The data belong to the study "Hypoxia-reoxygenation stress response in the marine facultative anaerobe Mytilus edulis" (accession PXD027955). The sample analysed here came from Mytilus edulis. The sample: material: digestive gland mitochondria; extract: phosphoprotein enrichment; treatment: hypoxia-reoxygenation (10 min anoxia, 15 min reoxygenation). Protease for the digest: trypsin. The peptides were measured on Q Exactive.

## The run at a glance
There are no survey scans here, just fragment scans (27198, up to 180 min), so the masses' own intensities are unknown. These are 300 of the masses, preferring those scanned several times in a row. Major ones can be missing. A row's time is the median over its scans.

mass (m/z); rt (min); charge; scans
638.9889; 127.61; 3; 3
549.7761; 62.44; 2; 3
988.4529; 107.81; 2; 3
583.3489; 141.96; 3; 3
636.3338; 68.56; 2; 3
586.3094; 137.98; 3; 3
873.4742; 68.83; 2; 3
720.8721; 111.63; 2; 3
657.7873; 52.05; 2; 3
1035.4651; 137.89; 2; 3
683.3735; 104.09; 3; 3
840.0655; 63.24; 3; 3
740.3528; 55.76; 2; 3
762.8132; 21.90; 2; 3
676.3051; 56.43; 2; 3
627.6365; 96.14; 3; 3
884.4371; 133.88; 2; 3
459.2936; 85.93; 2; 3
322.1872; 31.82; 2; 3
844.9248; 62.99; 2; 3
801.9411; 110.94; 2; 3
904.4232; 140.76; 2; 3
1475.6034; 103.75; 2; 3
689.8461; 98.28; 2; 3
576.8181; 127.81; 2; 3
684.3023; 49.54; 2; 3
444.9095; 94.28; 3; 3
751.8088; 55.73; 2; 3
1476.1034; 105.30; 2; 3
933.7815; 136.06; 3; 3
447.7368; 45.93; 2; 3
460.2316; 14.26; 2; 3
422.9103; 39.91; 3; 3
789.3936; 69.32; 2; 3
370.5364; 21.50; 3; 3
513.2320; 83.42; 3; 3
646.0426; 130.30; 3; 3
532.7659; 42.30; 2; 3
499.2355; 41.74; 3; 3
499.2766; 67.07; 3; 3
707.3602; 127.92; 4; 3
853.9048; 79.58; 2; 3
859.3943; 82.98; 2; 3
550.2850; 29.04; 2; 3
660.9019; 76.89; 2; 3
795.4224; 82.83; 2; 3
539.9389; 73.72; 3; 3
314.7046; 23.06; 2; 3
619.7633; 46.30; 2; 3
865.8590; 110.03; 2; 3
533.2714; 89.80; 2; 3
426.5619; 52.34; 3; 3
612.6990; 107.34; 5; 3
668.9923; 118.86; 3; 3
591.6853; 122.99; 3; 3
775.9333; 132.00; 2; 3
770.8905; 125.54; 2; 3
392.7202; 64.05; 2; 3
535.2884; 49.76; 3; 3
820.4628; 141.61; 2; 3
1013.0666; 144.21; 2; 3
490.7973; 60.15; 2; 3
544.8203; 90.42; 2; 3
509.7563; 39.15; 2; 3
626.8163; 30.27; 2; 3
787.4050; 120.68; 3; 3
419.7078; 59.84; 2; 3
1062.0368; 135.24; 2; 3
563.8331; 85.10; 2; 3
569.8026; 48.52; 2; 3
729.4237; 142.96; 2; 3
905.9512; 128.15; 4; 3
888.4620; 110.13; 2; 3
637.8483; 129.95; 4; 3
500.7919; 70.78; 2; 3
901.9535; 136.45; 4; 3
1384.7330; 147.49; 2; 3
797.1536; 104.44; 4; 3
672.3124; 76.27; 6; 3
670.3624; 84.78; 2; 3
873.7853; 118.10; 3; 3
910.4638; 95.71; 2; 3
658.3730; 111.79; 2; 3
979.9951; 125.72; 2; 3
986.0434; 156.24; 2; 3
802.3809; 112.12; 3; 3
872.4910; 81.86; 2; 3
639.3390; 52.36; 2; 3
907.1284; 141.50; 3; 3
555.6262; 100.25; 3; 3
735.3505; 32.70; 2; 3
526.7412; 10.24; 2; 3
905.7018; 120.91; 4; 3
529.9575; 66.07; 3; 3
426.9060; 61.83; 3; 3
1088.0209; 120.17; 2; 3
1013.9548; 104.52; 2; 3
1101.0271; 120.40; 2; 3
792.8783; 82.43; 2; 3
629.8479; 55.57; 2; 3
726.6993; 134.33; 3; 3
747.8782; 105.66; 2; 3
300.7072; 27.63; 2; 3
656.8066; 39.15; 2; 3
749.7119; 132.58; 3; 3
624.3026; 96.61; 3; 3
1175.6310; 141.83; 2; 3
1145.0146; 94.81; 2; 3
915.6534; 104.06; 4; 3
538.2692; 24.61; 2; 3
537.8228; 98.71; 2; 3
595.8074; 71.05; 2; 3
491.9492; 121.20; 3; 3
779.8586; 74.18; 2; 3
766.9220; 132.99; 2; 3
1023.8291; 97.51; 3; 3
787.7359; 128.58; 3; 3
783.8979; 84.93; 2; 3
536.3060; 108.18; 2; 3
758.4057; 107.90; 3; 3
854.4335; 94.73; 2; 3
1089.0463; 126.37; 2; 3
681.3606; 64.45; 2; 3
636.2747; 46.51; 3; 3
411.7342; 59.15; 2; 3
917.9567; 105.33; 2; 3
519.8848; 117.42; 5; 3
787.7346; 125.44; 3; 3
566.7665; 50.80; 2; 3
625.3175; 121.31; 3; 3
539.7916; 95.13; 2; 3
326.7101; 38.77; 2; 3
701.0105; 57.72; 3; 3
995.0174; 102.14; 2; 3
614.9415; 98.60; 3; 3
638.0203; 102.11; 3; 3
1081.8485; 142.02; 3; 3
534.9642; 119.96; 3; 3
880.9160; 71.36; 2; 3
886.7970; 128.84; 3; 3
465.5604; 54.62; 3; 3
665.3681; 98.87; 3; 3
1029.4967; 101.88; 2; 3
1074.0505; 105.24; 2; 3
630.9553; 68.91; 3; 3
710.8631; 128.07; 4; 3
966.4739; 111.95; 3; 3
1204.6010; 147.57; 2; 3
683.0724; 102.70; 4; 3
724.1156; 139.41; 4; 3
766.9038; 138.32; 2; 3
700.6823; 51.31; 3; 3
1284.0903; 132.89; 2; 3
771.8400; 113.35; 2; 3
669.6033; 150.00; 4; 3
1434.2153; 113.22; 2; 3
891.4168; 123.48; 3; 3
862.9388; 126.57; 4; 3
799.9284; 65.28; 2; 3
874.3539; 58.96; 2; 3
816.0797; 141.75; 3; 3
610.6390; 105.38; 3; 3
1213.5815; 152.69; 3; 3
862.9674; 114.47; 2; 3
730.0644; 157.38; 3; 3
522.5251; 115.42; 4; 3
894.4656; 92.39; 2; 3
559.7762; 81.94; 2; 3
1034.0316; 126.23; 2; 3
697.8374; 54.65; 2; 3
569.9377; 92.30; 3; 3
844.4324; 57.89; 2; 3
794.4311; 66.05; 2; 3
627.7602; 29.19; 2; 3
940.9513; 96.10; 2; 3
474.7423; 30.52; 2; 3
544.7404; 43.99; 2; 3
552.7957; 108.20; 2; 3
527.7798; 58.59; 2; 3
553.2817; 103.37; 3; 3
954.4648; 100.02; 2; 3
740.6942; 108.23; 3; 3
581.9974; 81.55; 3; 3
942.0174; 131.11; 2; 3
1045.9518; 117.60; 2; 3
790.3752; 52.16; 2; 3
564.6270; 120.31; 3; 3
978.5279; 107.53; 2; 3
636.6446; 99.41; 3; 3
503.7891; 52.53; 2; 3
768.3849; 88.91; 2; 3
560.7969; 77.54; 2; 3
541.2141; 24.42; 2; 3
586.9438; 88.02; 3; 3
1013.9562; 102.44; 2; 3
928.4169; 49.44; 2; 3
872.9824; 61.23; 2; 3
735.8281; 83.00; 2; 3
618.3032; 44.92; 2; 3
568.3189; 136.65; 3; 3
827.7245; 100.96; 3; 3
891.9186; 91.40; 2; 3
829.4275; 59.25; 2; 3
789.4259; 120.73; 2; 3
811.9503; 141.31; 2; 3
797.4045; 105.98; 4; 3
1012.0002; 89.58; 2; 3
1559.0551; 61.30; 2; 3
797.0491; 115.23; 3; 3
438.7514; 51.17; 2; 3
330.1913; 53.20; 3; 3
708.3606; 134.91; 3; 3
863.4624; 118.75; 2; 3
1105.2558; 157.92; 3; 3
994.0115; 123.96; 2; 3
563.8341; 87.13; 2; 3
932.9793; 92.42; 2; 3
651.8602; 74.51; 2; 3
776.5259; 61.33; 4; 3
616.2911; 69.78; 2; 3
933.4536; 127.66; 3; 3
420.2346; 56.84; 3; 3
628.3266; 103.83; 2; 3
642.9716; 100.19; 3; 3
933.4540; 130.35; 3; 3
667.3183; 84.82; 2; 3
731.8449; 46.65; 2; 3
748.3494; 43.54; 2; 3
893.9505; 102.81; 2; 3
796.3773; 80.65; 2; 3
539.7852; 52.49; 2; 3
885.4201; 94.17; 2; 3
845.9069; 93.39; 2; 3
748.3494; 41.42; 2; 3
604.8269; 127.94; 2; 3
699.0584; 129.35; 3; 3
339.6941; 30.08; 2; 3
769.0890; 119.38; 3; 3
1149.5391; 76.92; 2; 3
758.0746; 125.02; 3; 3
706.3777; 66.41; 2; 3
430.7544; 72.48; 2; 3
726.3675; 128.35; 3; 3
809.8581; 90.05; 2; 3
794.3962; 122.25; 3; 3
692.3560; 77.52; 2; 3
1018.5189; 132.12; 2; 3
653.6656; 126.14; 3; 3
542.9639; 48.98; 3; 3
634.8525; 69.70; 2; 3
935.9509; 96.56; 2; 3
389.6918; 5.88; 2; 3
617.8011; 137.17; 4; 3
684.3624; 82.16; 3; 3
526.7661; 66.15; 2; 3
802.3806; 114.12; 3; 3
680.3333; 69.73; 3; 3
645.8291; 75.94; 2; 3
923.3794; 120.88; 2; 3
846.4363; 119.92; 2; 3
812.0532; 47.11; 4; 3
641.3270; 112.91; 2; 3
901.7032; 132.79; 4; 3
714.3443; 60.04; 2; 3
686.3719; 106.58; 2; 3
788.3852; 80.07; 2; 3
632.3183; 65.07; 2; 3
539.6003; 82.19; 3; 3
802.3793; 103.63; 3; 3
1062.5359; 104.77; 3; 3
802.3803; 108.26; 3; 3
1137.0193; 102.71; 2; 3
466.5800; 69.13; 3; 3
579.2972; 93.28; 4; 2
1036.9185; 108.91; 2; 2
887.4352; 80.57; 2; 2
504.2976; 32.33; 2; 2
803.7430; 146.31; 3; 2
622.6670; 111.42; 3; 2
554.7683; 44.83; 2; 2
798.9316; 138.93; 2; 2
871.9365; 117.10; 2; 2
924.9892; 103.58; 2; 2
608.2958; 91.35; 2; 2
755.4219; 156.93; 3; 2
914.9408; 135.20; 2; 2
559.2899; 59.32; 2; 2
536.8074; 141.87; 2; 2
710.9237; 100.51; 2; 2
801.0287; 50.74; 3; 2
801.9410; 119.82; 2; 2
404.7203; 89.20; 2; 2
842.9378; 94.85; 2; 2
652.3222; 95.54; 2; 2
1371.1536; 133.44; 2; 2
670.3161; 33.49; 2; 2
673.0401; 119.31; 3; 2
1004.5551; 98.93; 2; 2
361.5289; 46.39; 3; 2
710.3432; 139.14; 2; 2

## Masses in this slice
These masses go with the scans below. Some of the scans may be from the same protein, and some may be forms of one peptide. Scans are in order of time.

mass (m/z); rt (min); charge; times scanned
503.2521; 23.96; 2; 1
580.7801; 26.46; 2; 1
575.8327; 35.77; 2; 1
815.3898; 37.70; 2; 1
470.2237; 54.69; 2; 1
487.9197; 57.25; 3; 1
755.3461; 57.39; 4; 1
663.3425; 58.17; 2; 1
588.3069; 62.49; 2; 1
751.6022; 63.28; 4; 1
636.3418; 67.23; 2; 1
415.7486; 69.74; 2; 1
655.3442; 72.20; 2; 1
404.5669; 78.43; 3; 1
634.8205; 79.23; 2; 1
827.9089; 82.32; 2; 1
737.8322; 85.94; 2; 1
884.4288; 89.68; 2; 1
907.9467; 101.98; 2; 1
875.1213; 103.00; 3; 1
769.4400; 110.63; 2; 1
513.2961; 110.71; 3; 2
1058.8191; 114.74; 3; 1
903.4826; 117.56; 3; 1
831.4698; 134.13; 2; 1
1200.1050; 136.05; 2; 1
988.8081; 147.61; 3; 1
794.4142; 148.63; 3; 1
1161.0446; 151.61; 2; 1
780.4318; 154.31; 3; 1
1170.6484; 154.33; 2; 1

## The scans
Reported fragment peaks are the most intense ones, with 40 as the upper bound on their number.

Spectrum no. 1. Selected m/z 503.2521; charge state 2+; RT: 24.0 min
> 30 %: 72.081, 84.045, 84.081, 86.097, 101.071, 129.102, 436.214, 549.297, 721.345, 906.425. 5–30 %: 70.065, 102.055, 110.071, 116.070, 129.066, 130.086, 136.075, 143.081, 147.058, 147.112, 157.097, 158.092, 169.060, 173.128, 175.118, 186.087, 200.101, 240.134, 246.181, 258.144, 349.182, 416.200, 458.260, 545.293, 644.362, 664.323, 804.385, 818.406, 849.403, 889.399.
Proposed sequence: VGQGDLSSSR (confident)
Fragment assignments: 175.118: y(1), 349.182: y(3), 436.214: y(4), 549.297: y(5), 664.323: y(6), 721.345: y(7), 849.403: y(8), 906.425: y(9), 157.097: b(2), 158.092: y(1)-NH3, 416.200: y(8)-H2O++, 889.399: y(9)-NH3, 129.102: a(2), 186.087: int(GQ), 72.081: imm V, 84.045: imm Q-NH3, 86.097: imm L/I, 101.071: imm Q

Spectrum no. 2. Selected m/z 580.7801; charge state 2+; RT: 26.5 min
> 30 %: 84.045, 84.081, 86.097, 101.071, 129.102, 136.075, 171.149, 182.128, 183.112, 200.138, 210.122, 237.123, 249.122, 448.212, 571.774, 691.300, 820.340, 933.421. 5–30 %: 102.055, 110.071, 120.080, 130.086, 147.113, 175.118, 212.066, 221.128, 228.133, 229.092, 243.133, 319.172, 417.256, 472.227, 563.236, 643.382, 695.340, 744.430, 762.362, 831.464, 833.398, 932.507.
Proposed sequence: QVLEQDEGSR (confident)
Fragment assignments: 175.118: y(1), 319.172: y(3), 448.212: y(4), 563.236: y(5), 691.300: y(6), 820.340: y(7), 933.421: y(8), 228.133: b(2), 210.122: b(2)-H2O, 695.340: b(6)-H2O, 101.071: a(1), 200.138: a(2), 571.774: precursor-H2O++, 243.133: int(LE), 84.045: imm E-H2O, 86.097: imm L/I, 102.055: imm E

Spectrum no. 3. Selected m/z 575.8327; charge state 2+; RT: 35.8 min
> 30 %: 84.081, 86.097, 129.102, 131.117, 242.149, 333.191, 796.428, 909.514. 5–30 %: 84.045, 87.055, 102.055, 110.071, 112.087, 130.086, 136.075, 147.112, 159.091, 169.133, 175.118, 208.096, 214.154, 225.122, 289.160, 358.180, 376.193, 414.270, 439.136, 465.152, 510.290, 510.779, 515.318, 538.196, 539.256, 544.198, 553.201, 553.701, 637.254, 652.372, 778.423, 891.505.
Proposed sequence: LQIGSHTGPIK (confident)
Fragment assignments: 147.112: y(1), 414.270: y(4), 515.318: y(5), 652.372: y(6), 796.428: y(8), 909.514: y(9), 242.149: b(2), 129.102: y(1)-H2O, 130.086: y(1)-NH3, 778.423: y(8)-H2O, 891.505: y(9)-H2O, 510.779: y(10)-NH3++, 225.122: b(2)-NH3, 214.154: a(2), 84.045: imm Q-NH3, 84.081: imm K-NH3, 86.097: imm L/I, 110.071: imm H

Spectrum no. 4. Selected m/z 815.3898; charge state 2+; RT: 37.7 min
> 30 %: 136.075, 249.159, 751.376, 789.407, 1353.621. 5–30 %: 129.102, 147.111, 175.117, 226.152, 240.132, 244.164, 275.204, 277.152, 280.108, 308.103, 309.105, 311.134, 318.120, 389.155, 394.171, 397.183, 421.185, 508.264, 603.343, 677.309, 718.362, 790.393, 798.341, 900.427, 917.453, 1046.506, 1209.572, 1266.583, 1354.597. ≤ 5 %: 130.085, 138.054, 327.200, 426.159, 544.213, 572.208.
Proposed sequence: LYSGYEQADQAEKK (confident)
Fragment assignments: 147.111: y(1), 275.204: y(2), 603.343: y(5), 718.362: y(6), 789.407: y(7), 917.453: y(8), 1046.506: y(9), 1209.572: y(10), 1266.583: y(11), 1353.621: y(12), 677.309: y(12)++, 277.152: b(2), 129.102: y(1)-H2O, 130.085: y(1)-NH3, 900.427: y(8)-NH3, 249.159: a(2), 136.075: imm Y

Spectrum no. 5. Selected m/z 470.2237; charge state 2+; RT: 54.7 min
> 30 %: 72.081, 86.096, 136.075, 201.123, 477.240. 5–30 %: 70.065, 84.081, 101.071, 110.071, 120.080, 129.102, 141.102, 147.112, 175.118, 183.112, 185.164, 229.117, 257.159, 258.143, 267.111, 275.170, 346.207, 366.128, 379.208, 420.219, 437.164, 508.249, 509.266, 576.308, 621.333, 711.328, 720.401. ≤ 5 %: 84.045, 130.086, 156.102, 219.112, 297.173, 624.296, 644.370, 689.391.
Proposed sequence: DLSDYAQK (confident)
Fragment assignments: 147.112: y(1), 275.170: y(2), 346.207: y(3), 509.266: y(4), 624.296: y(5), 711.328: y(6), 229.117: b(2), 129.102: y(1)-H2O, 130.086: y(1)-NH3, 257.159: y(2)-H2O, 258.143: y(2)-NH3, 201.123: a(2), 366.128: int(SDY), 437.164: int(SDYA), 84.045: imm Q-NH3, 84.081: imm K-NH3, 86.096: imm L/I, 101.071: imm Q, 136.075: imm Y
Probable second peptide in the scan: AAVHEIVLVGGSTR (3+, m/z 470.27): 175.118: y(1), 379.208: b(4), 420.219: y(4), 477.240: y(5), 508.249: b(5), 576.308: y(6), 621.333: b(6), 689.391: y(7), 720.401: b(7)

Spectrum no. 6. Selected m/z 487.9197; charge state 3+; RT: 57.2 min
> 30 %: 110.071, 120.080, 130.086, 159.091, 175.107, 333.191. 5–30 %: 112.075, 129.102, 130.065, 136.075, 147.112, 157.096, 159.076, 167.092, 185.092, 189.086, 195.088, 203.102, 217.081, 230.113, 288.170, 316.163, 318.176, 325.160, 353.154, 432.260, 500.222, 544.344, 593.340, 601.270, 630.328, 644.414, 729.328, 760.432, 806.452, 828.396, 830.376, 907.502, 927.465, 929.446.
Proposed sequence: TTGTGHFTQVVWK (confident)
Fragment assignments: 147.112: y(1), 333.191: y(2), 432.260: y(3), 760.432: y(6), 907.502: y(7), 630.328: y(11)++, 203.102: b(2), 129.102: y(1)-H2O, 130.086: y(1)-NH3, 316.163: y(2)-NH3, 185.092: b(2)-H2O, 175.107: a(2), 159.076: int(TG), 167.092: int(GH-CO), 195.088: int(GH), 230.113: int(TQ), 353.154: int(GTGH), 110.071: imm H, 120.080: imm F, 159.091: imm W

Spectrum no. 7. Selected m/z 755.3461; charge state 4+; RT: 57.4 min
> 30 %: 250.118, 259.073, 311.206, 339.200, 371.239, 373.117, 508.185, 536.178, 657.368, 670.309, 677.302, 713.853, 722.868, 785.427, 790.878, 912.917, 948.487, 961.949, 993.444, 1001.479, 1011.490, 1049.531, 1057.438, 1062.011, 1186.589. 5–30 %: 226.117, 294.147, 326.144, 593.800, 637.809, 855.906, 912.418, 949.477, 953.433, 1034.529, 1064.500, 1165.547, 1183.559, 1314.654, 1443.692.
Proposed sequence: EM[Oxidation]NYVN[Deamidated]QTVVNEHEQHTYQNTAPVR (leaning); alternatively EM[Oxidation]NYVNQ[Deamidated]TVVNEHEQHTYQNTAPVR (doubtful); alternatively EM[Oxidation]NYVNQTVVNEHEQHTYQNTAPVR picked at isotope +1 (doubtful)
Either deamidation, or the instrument picked a heavier isotope.
Fragment assignments for the first candidate: 371.239: y(3), 657.368: y(6), 785.427: y(7), 948.487: y(8), 1049.531: y(9), 1186.589: y(10), 593.800: y(10)++, 1314.654: y(11), 1443.692: y(12), 790.878: y(13)++, 912.418: y(15)++, 961.949: y(16)++, 1011.490: y(17)++, 1062.011: y(18)++, 1183.559: y(20)++, 953.433: y(16)-NH3++, 259.073: b(2)-H2O, 373.117: b(3)-H2O, 536.178: b(4)-H2O

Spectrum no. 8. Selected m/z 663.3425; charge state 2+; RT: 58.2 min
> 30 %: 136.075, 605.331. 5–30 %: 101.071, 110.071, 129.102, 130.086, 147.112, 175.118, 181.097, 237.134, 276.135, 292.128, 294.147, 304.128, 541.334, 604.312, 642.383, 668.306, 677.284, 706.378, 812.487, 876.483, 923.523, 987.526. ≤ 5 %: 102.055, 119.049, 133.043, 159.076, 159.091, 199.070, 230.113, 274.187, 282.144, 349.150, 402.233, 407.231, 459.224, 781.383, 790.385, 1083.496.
Proposed sequence: GTYQGLTPTIM[Oxidation]K (confident)
Fragment assignments: 147.112: y(1), 294.147: y(2), 407.231: y(3), 605.331: y(5), 706.378: y(6), 876.483: y(8), 159.076: b(2), 129.102: y(1)-H2O, 130.086: y(1)-NH3, 276.135: y(2)-H2O, 541.334: y(5)-CH4SO, 642.383: y(6)-CH4SO, 812.487: y(8)-CH4SO, 304.128: b(3)-H2O, 292.128: int(YQ), 349.150: int(YQG), 459.224: int(PTIM[Oxidation]), 101.071: imm Q, 136.075: imm Y

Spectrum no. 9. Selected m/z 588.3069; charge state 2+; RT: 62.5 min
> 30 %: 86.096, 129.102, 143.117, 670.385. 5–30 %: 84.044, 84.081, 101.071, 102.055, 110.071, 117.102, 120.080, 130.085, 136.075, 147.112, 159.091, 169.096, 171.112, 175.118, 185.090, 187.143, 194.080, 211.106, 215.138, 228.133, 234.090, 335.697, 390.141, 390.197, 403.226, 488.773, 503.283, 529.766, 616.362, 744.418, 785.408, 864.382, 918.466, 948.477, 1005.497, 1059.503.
Proposed sequence: VQYDPAVIDR (confident)
Fragment assignments: 175.118: y(1), 403.226: y(3), 670.385: y(6), 335.697: y(6)++, 785.408: y(7), 948.477: y(8), 228.133: b(2), 1059.503: y(9)-NH3, 529.766: y(9)-H2O++, 211.106: b(2)-NH3, 143.117: int(AV-CO), 169.096: int(PA), 171.112: int(AV), 84.044: imm Q-NH3, 86.096: imm L/I, 101.071: imm Q, 136.075: imm Y

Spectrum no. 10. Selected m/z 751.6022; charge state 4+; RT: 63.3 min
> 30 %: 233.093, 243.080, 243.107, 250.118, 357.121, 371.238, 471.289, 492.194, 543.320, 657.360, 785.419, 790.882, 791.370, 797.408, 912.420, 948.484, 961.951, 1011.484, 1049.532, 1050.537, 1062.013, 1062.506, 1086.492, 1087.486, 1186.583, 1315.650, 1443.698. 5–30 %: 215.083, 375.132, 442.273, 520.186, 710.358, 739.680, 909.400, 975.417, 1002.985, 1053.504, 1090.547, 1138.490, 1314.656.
Proposed sequence: EMNYVNQTVVNEHEQHTYQNTAPVR picked at isotope +2 (fairly confident); alternatively EMNYVN[Deamidated]QTVVNEHEQHTYQNTAPVR picked at isotope +1 (doubtful)
Either deamidation, or the instrument picked a heavier isotope.
Fragment assignments for the first candidate: 371.238: y(3), 442.273: y(4), 543.320: y(5), 657.360: y(6), 785.419: y(7), 948.484: y(8), 1049.532: y(9), 1186.583: y(10), 1314.656: y(11), 1443.698: y(12), 790.882: y(13)++, 912.420: y(15)++, 961.951: y(16)++, 1011.484: y(17)++, 1062.013: y(18)++, 375.132: b(3), 1002.985: y(17)-NH3++, 1053.504: y(18)-NH3++, 243.080: b(2)-H2O, 357.121: b(3)-H2O, 520.186: b(4)-H2O, 233.093: a(2), 243.107: int(NQ), 1050.537: y(9) iso1, 1062.506: y(18)++ iso1, 1315.650: y(11) iso1

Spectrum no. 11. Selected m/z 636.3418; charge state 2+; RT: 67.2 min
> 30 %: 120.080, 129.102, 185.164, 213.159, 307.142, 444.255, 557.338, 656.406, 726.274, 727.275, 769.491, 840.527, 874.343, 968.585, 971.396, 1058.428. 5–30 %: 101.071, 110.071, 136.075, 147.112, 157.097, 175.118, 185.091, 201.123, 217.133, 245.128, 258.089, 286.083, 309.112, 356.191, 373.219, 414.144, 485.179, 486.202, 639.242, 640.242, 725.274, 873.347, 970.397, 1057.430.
Proposed sequence: E[Methyl]C[Carbamidomethyl]QALVLAPTR (fairly confident)
Fragment assignments: 175.118: y(1), 373.219: y(3), 444.255: y(4), 557.338: y(5), 656.406: y(6), 769.491: y(7), 840.527: y(8), 968.585: y(9), 356.191: y(3)-NH3, 286.083: b(2)-H2O, 414.144: b(3)-H2O, 485.179: b(4)-H2O, 101.071: imm Q

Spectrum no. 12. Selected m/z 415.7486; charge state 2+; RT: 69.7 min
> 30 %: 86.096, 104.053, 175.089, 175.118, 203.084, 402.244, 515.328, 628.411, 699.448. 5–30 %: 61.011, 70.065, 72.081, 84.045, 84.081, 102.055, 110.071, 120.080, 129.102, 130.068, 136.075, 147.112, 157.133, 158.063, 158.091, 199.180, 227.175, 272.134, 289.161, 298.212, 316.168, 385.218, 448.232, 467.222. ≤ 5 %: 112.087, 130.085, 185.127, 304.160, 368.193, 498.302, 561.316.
Proposed sequence: MALLLNR (confident)
Fragment assignments: 175.118: y(1), 289.161: y(2), 402.244: y(3), 515.328: y(4), 628.411: y(5), 699.448: y(6), 203.084: b(2), 316.168: b(3), 158.091: y(1)-NH3, 272.134: y(2)-NH3, 385.218: y(3)-NH3, 498.302: y(4)-NH3, 175.089: a(2), 157.133: int(AL-CO), 185.127: int(AL), 199.180: int(LL-CO), 227.175: int(LL), 298.212: int(ALL), 86.096: imm L/I, 104.053: imm M, 112.087: imm R-NH3

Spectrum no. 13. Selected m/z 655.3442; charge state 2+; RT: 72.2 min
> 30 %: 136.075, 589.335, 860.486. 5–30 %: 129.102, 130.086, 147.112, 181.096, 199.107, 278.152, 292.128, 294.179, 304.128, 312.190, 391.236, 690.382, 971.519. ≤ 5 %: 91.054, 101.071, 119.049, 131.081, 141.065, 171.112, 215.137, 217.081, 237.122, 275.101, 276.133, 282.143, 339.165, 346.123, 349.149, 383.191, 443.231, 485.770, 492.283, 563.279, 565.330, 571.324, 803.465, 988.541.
Compared with scan 8, the neutral mass is about 16.00 Da lighter. Recurring here: that scan's y(1). Shifted by that mass: that scan's y(2) to 278.152, y(3) to 391.236, y(5) to 589.335, y(6) to 690.382, y(8) to 860.486.
Proposed sequence: GTYQGLTPTIMK (confident)
Fragment assignments: 147.112: y(1), 278.152: y(2), 391.236: y(3), 492.283: y(4), 589.335: y(5), 690.382: y(6), 803.465: y(7), 860.486: y(8), 988.541: y(9), 129.102: y(1)-H2O, 130.086: y(1)-NH3, 571.324: y(5)-H2O, 971.519: y(9)-NH3, 485.770: y(9)-H2O++, 141.065: b(2)-H2O, 304.128: b(3)-H2O, 131.081: a(2), 171.112: int(GL), 181.096: int(TP-H2O), 199.107: int(TP), 215.137: int(LT), 292.128: int(YQ), 294.179: int(LTP-H2O), 312.190: int(LTP), 349.149: int(YQG), 443.231: int(PTIM), 101.071: imm Q, 136.075: imm Y

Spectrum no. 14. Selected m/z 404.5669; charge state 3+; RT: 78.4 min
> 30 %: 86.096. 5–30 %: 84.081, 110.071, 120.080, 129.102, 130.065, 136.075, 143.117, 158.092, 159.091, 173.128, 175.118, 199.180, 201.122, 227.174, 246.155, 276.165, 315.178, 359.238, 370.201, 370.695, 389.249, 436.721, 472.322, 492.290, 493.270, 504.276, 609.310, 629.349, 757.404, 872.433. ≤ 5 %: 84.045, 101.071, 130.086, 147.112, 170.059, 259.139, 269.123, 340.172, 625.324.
Proposed sequence: ILLDQHGFIR (confident)
Fragment assignments: 175.118: y(1), 492.290: y(4), 629.349: y(5), 315.178: y(5)++, 757.404: y(6), 872.433: y(7), 436.721: y(7)++, 227.174: b(2), 158.092: y(1)-NH3, 370.695: y(6)-NH3++, 199.180: a(2), 84.045: imm Q-NH3, 86.096: imm L/I, 101.071: imm Q, 110.071: imm H, 120.080: imm F

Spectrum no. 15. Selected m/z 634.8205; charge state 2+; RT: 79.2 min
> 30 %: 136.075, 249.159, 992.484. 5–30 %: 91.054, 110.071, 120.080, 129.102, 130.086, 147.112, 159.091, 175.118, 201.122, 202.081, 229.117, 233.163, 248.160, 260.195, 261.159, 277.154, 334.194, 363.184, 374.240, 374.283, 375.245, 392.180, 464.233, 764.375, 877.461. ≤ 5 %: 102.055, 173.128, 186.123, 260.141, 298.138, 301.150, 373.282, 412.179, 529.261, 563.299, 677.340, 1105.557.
Proposed sequence: YIDISNVTDTK (confident)
Fragment assignments: 147.112: y(1), 248.160: y(2), 363.184: y(3), 464.233: y(4), 563.299: y(5), 677.340: y(6), 764.375: y(7), 877.461: y(8), 992.484: y(9), 277.154: b(2), 392.180: b(3), 129.102: y(1)-H2O, 130.086: y(1)-NH3, 249.159: a(2), 173.128: int(IS-CO), 201.122: int(IS), 202.081: int(SN), 229.117: int(ID), 301.150: int(SNV), 136.075: imm Y

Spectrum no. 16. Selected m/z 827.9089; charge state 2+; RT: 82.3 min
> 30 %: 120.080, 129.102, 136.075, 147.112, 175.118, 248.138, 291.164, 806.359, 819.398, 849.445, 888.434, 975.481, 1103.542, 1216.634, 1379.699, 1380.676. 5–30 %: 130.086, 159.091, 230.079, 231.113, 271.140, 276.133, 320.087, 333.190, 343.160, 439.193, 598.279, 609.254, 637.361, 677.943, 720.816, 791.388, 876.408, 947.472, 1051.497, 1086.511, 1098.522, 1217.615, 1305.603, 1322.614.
Proposed sequence: QFYIQVEREEWK (fairly confident)
Fragment assignments: 147.112: y(1), 333.190: y(2), 876.408: y(6), 975.481: y(7), 1103.542: y(8), 1216.634: y(9), 1379.699: y(10), 276.133: b(2), 439.193: b(3), 1322.614: b(10), 129.102: y(1)-H2O, 130.086: y(1)-NH3, 1086.511: y(8)-NH3, 1305.603: b(10)-NH3, 248.138: a(2), 819.398: precursor-NH3++, 120.080: imm F, 136.075: imm Y, 159.091: imm W

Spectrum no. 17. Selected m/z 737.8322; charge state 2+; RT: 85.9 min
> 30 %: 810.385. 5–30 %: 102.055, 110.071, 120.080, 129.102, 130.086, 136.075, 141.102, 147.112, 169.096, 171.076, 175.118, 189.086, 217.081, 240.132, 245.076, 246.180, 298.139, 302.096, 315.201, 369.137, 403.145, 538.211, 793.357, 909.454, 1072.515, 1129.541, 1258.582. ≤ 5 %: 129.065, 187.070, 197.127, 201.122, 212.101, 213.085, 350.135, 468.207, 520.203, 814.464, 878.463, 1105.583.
Proposed sequence: TDEGYVPNFNYR (confident)
Fragment assignments: 175.118: y(1), 810.385: y(6), 909.454: y(7), 1072.515: y(8), 1129.541: y(9), 1258.582: y(10), 217.081: b(2), 403.145: b(4), 793.357: y(6)-NH3, 189.086: a(2), 187.070: int(EG), 197.127: int(VP), 212.101: int(PN), 245.076: int(DE), 302.096: int(DEG), 350.135: int(EGY), 102.055: imm E, 120.080: imm F, 136.075: imm Y

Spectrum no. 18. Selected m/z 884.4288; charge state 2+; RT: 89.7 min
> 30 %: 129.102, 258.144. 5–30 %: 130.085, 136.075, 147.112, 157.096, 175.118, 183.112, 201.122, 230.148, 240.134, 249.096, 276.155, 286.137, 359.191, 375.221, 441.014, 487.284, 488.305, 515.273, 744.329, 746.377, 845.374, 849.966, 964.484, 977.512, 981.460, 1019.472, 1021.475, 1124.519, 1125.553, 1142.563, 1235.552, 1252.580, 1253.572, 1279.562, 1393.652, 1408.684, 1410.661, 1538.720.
Proposed sequence: TKEGVQC[Carbamidomethyl]AFEELVEK picked at isotope +1 (fairly confident)
Fragment assignments: 147.112: y(1), 276.155: y(2), 375.221: y(3), 488.305: y(4), 746.377: y(6), 964.484: y(8), 1124.519: y(9), 1252.580: y(10), 1408.684: y(12), 230.148: b(2), 359.191: b(3), 515.273: b(5), 1021.475: b(9), 1279.562: b(11), 129.102: y(1)-H2O, 130.085: y(1)-NH3, 258.144: y(2)-H2O, 1235.552: y(10)-NH3, 487.284: a(5), 157.096: int(GV), 286.137: int(EGV), 1253.572: y(10) iso1

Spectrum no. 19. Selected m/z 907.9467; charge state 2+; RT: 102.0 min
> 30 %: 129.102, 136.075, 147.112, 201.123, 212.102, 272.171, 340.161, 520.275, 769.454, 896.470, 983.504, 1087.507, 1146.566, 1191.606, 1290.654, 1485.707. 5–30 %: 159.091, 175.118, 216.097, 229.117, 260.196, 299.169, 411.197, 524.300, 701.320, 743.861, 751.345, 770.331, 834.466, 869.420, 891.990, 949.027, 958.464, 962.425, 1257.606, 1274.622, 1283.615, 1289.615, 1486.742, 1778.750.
Proposed sequence: DLTPNQYSGSLDTYIK (confident)
Fragment assignments: 147.112: y(1), 260.196: y(2), 524.300: y(4), 896.470: y(8), 983.504: y(9), 1146.566: y(10), 1274.622: y(11), 1485.707: y(13), 229.117: b(2), 129.102: y(1)-H2O, 1257.606: y(11)-NH3, 201.123: a(2), 212.102: int(PN), 340.161: int(PNQ), 136.075: imm Y

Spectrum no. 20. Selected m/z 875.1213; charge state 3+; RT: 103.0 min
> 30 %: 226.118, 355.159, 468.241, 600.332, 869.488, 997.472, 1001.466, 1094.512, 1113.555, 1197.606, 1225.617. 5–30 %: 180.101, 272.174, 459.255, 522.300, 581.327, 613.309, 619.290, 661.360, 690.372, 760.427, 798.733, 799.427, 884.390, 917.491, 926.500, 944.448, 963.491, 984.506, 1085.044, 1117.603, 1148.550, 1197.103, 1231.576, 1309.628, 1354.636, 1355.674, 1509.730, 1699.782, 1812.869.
Proposed sequence: TKPQEILLGGDDNKEDAYIAYLR picked at isotope +1 (fairly confident)
Fragment assignments: 522.300: y(4), 869.488: y(7), 984.506: y(8), 1113.555: y(9), 1355.674: y(11), 1699.782: y(15), 1812.869: y(16), 963.491: y(17)++, 1197.103: y(21)++, 355.159: int(PQE), 468.241: int(PQEI), 581.327: int(PQEIL), 1197.606: y(21)++ iso1

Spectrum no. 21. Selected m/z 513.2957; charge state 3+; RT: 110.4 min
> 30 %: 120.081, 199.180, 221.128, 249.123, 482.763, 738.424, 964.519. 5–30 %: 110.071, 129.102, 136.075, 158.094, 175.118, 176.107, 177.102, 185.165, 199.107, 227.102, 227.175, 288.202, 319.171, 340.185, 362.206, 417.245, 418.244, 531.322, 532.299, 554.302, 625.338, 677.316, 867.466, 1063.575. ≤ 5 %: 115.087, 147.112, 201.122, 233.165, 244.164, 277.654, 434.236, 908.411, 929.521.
Proposed sequence: TFLIVPELAHELR (confident)
Fragment assignments: 175.118: y(1), 288.202: y(2), 417.245: y(3), 554.302: y(4), 277.654: y(4)++, 625.338: y(5), 738.424: y(6), 867.466: y(7), 434.236: y(7)++, 964.519: y(8), 482.763: y(8)++, 532.299: y(9)++, 249.123: b(2), 362.206: b(3), 158.094: y(1)-NH3, 221.128: a(2), 199.107: int(PE-CO), 199.180: int(LI-CO), 227.102: int(PE), 227.175: int(LI), 340.185: int(PEL), 110.071: imm H, 120.081: imm F

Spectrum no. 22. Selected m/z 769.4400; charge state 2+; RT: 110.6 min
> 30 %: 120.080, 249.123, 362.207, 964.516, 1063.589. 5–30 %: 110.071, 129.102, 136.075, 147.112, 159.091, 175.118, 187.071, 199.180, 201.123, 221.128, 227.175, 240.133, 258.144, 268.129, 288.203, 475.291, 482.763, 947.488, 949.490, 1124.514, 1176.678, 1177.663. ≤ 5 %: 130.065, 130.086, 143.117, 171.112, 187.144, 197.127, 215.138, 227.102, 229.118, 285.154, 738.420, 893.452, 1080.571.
Same neutral mass as scan 21, at another charge and at about the same time. The peaks in common include that scan's b(2), b(3), y(1), y(2), y(6), y(8) and y(8)++.
Proposed sequence: TFLIVPELAHELR (confident)
Fragment assignments: 175.118: y(1), 288.203: y(2), 738.420: y(6), 964.516: y(8), 482.763: y(8)++, 1063.589: y(9), 1176.678: y(10), 249.123: b(2), 362.207: b(3), 475.291: b(4), 947.488: y(8)-NH3, 221.128: a(2), 197.127: int(VP), 199.180: int(LI-CO), 227.102: int(PE), 227.175: int(LI), 110.071: imm H, 120.080: imm F

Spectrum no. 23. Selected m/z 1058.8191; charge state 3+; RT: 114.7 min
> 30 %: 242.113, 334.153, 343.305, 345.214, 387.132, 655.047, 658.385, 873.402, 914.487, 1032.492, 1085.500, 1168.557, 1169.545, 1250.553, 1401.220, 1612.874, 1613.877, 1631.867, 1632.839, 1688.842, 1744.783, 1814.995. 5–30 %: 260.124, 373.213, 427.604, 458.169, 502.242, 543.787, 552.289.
Proposed sequence: no peptide assigned

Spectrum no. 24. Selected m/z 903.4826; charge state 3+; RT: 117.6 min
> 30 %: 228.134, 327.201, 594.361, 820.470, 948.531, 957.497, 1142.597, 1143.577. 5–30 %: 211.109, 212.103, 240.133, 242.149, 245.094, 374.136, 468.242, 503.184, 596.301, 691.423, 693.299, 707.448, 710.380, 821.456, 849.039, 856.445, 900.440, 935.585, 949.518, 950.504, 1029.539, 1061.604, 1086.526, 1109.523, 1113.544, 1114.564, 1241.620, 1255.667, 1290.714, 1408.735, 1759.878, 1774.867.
Proposed sequence: VQIPTKPGIPGSDYINATFLQGYTK (fairly confident)
Fragment assignments: 468.242: y(4), 596.301: y(5), 856.445: y(7), 957.497: y(8), 1142.597: y(10), 1255.667: y(11), 1774.867: y(16), 228.134: b(2), 1290.714: b(13), 211.109: b(2)-NH3, 327.201: int(PTK), 594.361: int(PTKPGI)

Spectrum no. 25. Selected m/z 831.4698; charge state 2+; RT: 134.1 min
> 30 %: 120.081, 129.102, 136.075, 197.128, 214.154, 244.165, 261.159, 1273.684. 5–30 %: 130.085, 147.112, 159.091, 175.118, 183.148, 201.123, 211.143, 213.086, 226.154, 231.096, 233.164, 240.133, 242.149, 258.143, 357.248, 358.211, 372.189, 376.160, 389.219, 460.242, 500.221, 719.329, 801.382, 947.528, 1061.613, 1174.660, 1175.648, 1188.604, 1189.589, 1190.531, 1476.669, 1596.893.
Proposed sequence: QLFVNNFTELVLPK (fairly confident)
Fragment assignments: 147.112: y(1), 244.165: y(2), 357.248: y(3), 242.149: b(2), 389.219: b(3), 129.102: y(1)-H2O, 130.085: y(1)-NH3, 226.154: y(2)-H2O, 372.189: b(3)-NH3, 1188.604: b(10)-H2O, 1189.589: b(10)-NH3, 214.154: a(2), 183.148: int(LP-CO), 211.143: int(LP), 213.086: int(TE-H2O), 231.096: int(TE), 233.164: int(LF-CO), 261.159: int(LF), 376.160: int(NNF), 120.081: imm F

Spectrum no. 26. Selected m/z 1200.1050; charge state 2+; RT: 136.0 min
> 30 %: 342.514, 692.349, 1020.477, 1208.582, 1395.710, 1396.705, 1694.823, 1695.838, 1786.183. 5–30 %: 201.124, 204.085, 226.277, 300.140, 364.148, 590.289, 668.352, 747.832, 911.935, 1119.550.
Proposed sequence: LLYEANPMAYLVEQAGGTATTGK picked at isotope +1 (tentative)
Fragment assignments: 692.349: y(8), 1020.477: y(11), 1119.550: y(12), 1694.823: y(17), 364.148: int(YEA), 1695.838: y(17) iso1

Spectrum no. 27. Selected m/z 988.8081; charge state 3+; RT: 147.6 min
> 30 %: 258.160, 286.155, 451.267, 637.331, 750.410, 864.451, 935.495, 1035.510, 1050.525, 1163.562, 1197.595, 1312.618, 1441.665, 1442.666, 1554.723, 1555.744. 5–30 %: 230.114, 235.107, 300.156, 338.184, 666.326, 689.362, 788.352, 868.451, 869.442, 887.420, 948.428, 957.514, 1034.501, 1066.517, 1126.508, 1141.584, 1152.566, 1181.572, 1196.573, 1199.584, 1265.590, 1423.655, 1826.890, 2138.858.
Proposed sequence: VWTEKQDFFTQLEDFDANIGEIYR (confident)
Fragment assignments: 338.184: y(2), 451.267: y(3), 637.331: y(5), 750.410: y(6), 864.451: y(7), 935.495: y(8), 1050.525: y(9), 1197.595: y(10), 1312.618: y(11), 1441.665: y(12), 1554.723: y(13), 286.155: b(2), 887.420: b(7), 1034.501: b(8), 1181.572: b(9), 1423.655: y(12)-H2O, 1163.562: b(9)-H2O, 1265.590: b(10)-NH3, 258.160: a(2), 230.114: int(TQ), 300.156: int(IGE), 1442.666: y(12) iso1

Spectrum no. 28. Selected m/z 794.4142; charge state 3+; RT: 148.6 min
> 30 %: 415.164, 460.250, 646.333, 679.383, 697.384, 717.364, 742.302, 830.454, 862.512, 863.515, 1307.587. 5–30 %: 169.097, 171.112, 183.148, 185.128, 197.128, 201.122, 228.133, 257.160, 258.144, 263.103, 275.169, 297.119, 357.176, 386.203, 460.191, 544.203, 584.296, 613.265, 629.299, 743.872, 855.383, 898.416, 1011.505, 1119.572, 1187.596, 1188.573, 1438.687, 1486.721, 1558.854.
Proposed sequence: GIADLAGVPTPAMDEILAWGQQK (fairly confident)
Fragment assignments: 275.169: y(2), 460.250: y(4), 646.333: y(5), 717.364: y(6), 830.454: y(7), 1187.596: y(10), 1486.721: y(13), 743.872: y(13)++, 171.112: b(2), 357.176: b(4), 697.384: b(8), 1438.687: b(15), 257.160: y(2)-H2O, 258.144: y(2)-NH3, 386.203: y(3)-NH3, 629.299: y(5)-NH3, 679.383: b(8)-H2O, 169.097: int(PA), 185.128: int(IA), 197.128: int(VP), 228.133: int(AGV), 415.164: int(PAMD), 544.203: int(PAMDE), 613.265: int(PTPAMD)

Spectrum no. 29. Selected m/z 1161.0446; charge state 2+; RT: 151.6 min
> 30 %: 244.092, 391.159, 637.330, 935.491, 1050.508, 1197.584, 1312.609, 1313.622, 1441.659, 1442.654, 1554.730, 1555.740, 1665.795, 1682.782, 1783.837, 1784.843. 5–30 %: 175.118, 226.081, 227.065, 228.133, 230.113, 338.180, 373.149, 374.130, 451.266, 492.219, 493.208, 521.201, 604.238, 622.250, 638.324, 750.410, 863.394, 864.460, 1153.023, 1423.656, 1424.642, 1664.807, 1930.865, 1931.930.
Relative to scan 27, the neutral mass is about 643.33 Da lighter. The peaks in common include that scan's y(6), y(7), y(8), y(9), y(10), y(11), y(12) and y(13). Moved by the same mass: scan 27's b(7) to 244.092 (b(2) here).
Proposed sequence: QDFFTQLEDFDANIGEIYR (confident)
Fragment assignments: 175.118: y(1), 338.180: y(2), 451.266: y(3), 637.330: y(5), 750.410: y(6), 864.460: y(7), 935.491: y(8), 1050.508: y(9), 1197.584: y(10), 1312.609: y(11), 1441.659: y(12), 1554.730: y(13), 1682.782: y(14), 1783.837: y(15), 244.092: b(2), 391.159: b(3), 1423.656: y(12)-H2O, 226.081: b(2)-H2O, 227.065: b(2)-NH3, 373.149: b(3)-H2O, 374.130: b(3)-NH3, 521.201: b(4)-NH3, 622.250: b(5)-NH3, 863.394: b(7)-NH3, 228.133: int(NI), 230.113: int(TQ), 1313.622: y(11) iso1, 1442.654: y(12) iso1, 1555.740: y(13) iso1, 1784.843: y(15) iso1

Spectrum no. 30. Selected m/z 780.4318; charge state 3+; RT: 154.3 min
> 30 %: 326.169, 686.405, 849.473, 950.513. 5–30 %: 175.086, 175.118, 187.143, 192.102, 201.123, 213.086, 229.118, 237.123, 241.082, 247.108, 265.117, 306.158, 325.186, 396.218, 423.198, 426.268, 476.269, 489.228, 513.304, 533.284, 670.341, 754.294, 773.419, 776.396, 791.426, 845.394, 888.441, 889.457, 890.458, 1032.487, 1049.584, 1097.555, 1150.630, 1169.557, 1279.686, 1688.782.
Proposed sequence: YTLSALAAVVAETVTYPLDLTK (fairly confident)
Fragment assignments: 476.269: y(4), 686.405: y(6), 849.473: y(7), 950.513: y(8), 1049.584: y(9), 1150.630: y(10), 265.117: b(2), 791.426: b(8), 247.108: b(2)-H2O, 773.419: b(8)-H2O, 237.123: a(2), 201.123: int(LS), 229.118: int(LD), 326.169: int(PLD)

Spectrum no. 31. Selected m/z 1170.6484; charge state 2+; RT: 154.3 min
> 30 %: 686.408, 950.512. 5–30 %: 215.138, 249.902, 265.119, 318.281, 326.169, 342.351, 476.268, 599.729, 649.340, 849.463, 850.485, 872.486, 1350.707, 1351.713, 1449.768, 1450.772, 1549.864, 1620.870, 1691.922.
Proposed sequence: YTLSALAAVVAETVTYPLDLTK picked at isotope +1 (fairly confident)
Fragment assignments: 476.268: y(4), 686.408: y(6), 849.463: y(7), 950.512: y(8), 1350.707: y(12), 1449.768: y(13), 265.119: b(2), 649.340: b(6), 872.486: b(9)-H2O, 215.138: int(TL), 326.169: int(PLD), 1351.713: y(12) iso1, 1450.772: y(13) iso1

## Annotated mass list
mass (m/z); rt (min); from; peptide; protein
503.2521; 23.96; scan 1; VGQGDLSSSR; FRS2 (A0A8S3RWE6)
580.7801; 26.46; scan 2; QVLEQDEGSR; FRS2 (A0A8S3RWE6)
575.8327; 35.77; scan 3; LQIGSHTGPIK; E3.1.3.5 (A0A8S3T186)
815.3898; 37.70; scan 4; LYSGYEQADQAEKK; APP (A0A8S3RNC5)
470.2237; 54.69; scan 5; DLSDYAQK; Golgi-associated plant pathogenesis-related protein 1 (A0A8S3U2W1)
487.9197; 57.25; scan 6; TTGTGHFTQVVWK; Golgi-associated plant pathogenesis-related protein 1 (A0A8S3U2W1)
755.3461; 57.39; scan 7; EM[Oxidation]NYVN[Deamidated]QTVVNEHEQHTYQNTAPVR (uncertain); FRS2 (A0A8S3RWE6)
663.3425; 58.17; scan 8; GTYQGLTPTIM[Oxidation]K; Citrate transport protein (A0A8S3TWG4)
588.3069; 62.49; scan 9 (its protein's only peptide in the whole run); VQYDPAVIDR; ASCC3 (A0A8S3UG13) (rests on one peptide)
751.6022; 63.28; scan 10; EMNYVNQTVVNEHEQHTYQNTAPVR picked at isotope +2; FRS2 (A0A8S3RWE6)
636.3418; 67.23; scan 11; E[Methyl]C[Carbamidomethyl]QALVLAPTR; RNA helicase (A0A8S3R558)
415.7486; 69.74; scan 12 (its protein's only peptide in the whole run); MALLLNR; LMBRD1 (A0A8S3QA04) (rests on one peptide)
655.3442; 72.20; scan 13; GTYQGLTPTIMK; Citrate transport protein (A0A8S3TWG4)
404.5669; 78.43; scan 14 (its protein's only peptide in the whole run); ILLDQHGFIR; Protein IMPACT,Protein IMPACT-A (A0A8S3RZP3) (rests on one peptide)
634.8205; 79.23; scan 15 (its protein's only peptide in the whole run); YIDISNVTDTK; Cationic amino acid transporter 4,High affinity cationic amino acid transporter 1,Probable cationic amino acid transporter,Cationic amino acid transporter 3,Cationic amino acid transporter 2 (A0A8S3QTC3) (rests on one peptide)
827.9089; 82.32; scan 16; QFYIQVEREEWK; RNA helicase (A0A8S3R558)
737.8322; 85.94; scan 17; TDEGYVPNFNYR; OcDH
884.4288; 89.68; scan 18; TKEGVQC[Carbamidomethyl]AFEELVEK picked at isotope +1; small monomeric GTPase (A0A8S3QD62)
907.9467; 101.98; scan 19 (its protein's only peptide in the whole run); DLTPNQYSGSLDTYIK; SYT12 (A0A8S3SYC7) (rests on one peptide)
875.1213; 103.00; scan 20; TKPQEILLGGDDNKEDAYIAYLR picked at isotope +1; APP (A0A8S3RNC5)
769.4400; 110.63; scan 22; TFLIVPELAHELR; E3.1.3.5 (A0A8S3T186)
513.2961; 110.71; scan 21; TFLIVPELAHELR; E3.1.3.5 (A0A8S3T186)
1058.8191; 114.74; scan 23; unlabelled; -
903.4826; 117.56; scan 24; VQIPTKPGIPGSDYINATFLQGYTK; protein-tyrosine-phosphatase (A0A8S3SVN4)
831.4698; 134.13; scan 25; QLFVNNFTELVLPK; Anoctamin (A0A8S3U3Q4)
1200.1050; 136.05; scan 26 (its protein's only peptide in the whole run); LLYEANPMAYLVEQAGGTATTGK picked at isotope +1 (uncertain); Fructose-1,6-bisphosphatase isozyme 2 (A0A8S3SR05), if the peptide is right (rests on one peptide)
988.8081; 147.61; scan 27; VWTEKQDFFTQLEDFDANIGEIYR; E3.1.3.5 (A0A8S3T186)
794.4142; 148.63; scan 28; GIADLAGVPTPAMDEILAWGQQK; OcDH
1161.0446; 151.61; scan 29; QDFFTQLEDFDANIGEIYR; E3.1.3.5 (A0A8S3T186)
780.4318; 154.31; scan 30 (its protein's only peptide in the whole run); YTLSALAAVVAETVTYPLDLTK; SLC25A27 (A0A8S3UQE6) (rests on one peptide)
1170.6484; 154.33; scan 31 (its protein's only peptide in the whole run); YTLSALAAVVAETVTYPLDLTK picked at isotope +1; SLC25A27 (A0A8S3UQE6) (rests on one peptide)

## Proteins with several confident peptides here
- Scans 1, 2, 7 and 10: 3 peptides of FRS2 (MEDL_24767, A0A8S3RWE6). These scans cover residues 104-113, 151-175 and 377-386 of its 398 residues.
- Scans 3, 21, 22, 27 and 29: 4 peptides of E3.1.3.5 (MEDL_37563, A0A8S3T186). These scans cover residues 284-294 and 340-376 of its 513 residues.
- Scans 4 and 20: 2 peptides of APP (MEDL_24222, A0A8S3RNC5). These scans cover residues 191-213 and 288-301 of its 597 residues.
- Scans 5 and 6: 2 peptides of Golgi-associated plant pathogenesis-related protein 1 (MEDL_50314, A0A8S3U2W1). These scans cover residues 353-360 and 422-434 of its 476 residues.
- Scans 11 and 16: 2 peptides of RNA helicase (MEDL_16796, A0A8S3R558). These scans cover residues 202-212 and 364-375 of its 481 residues.
- Scans 17 and 28: 2 peptides of D-octopine dehydrogenase (OcDH, M1FHV2). These scans cover residues 317-328 and 343-365 of its 401 residues.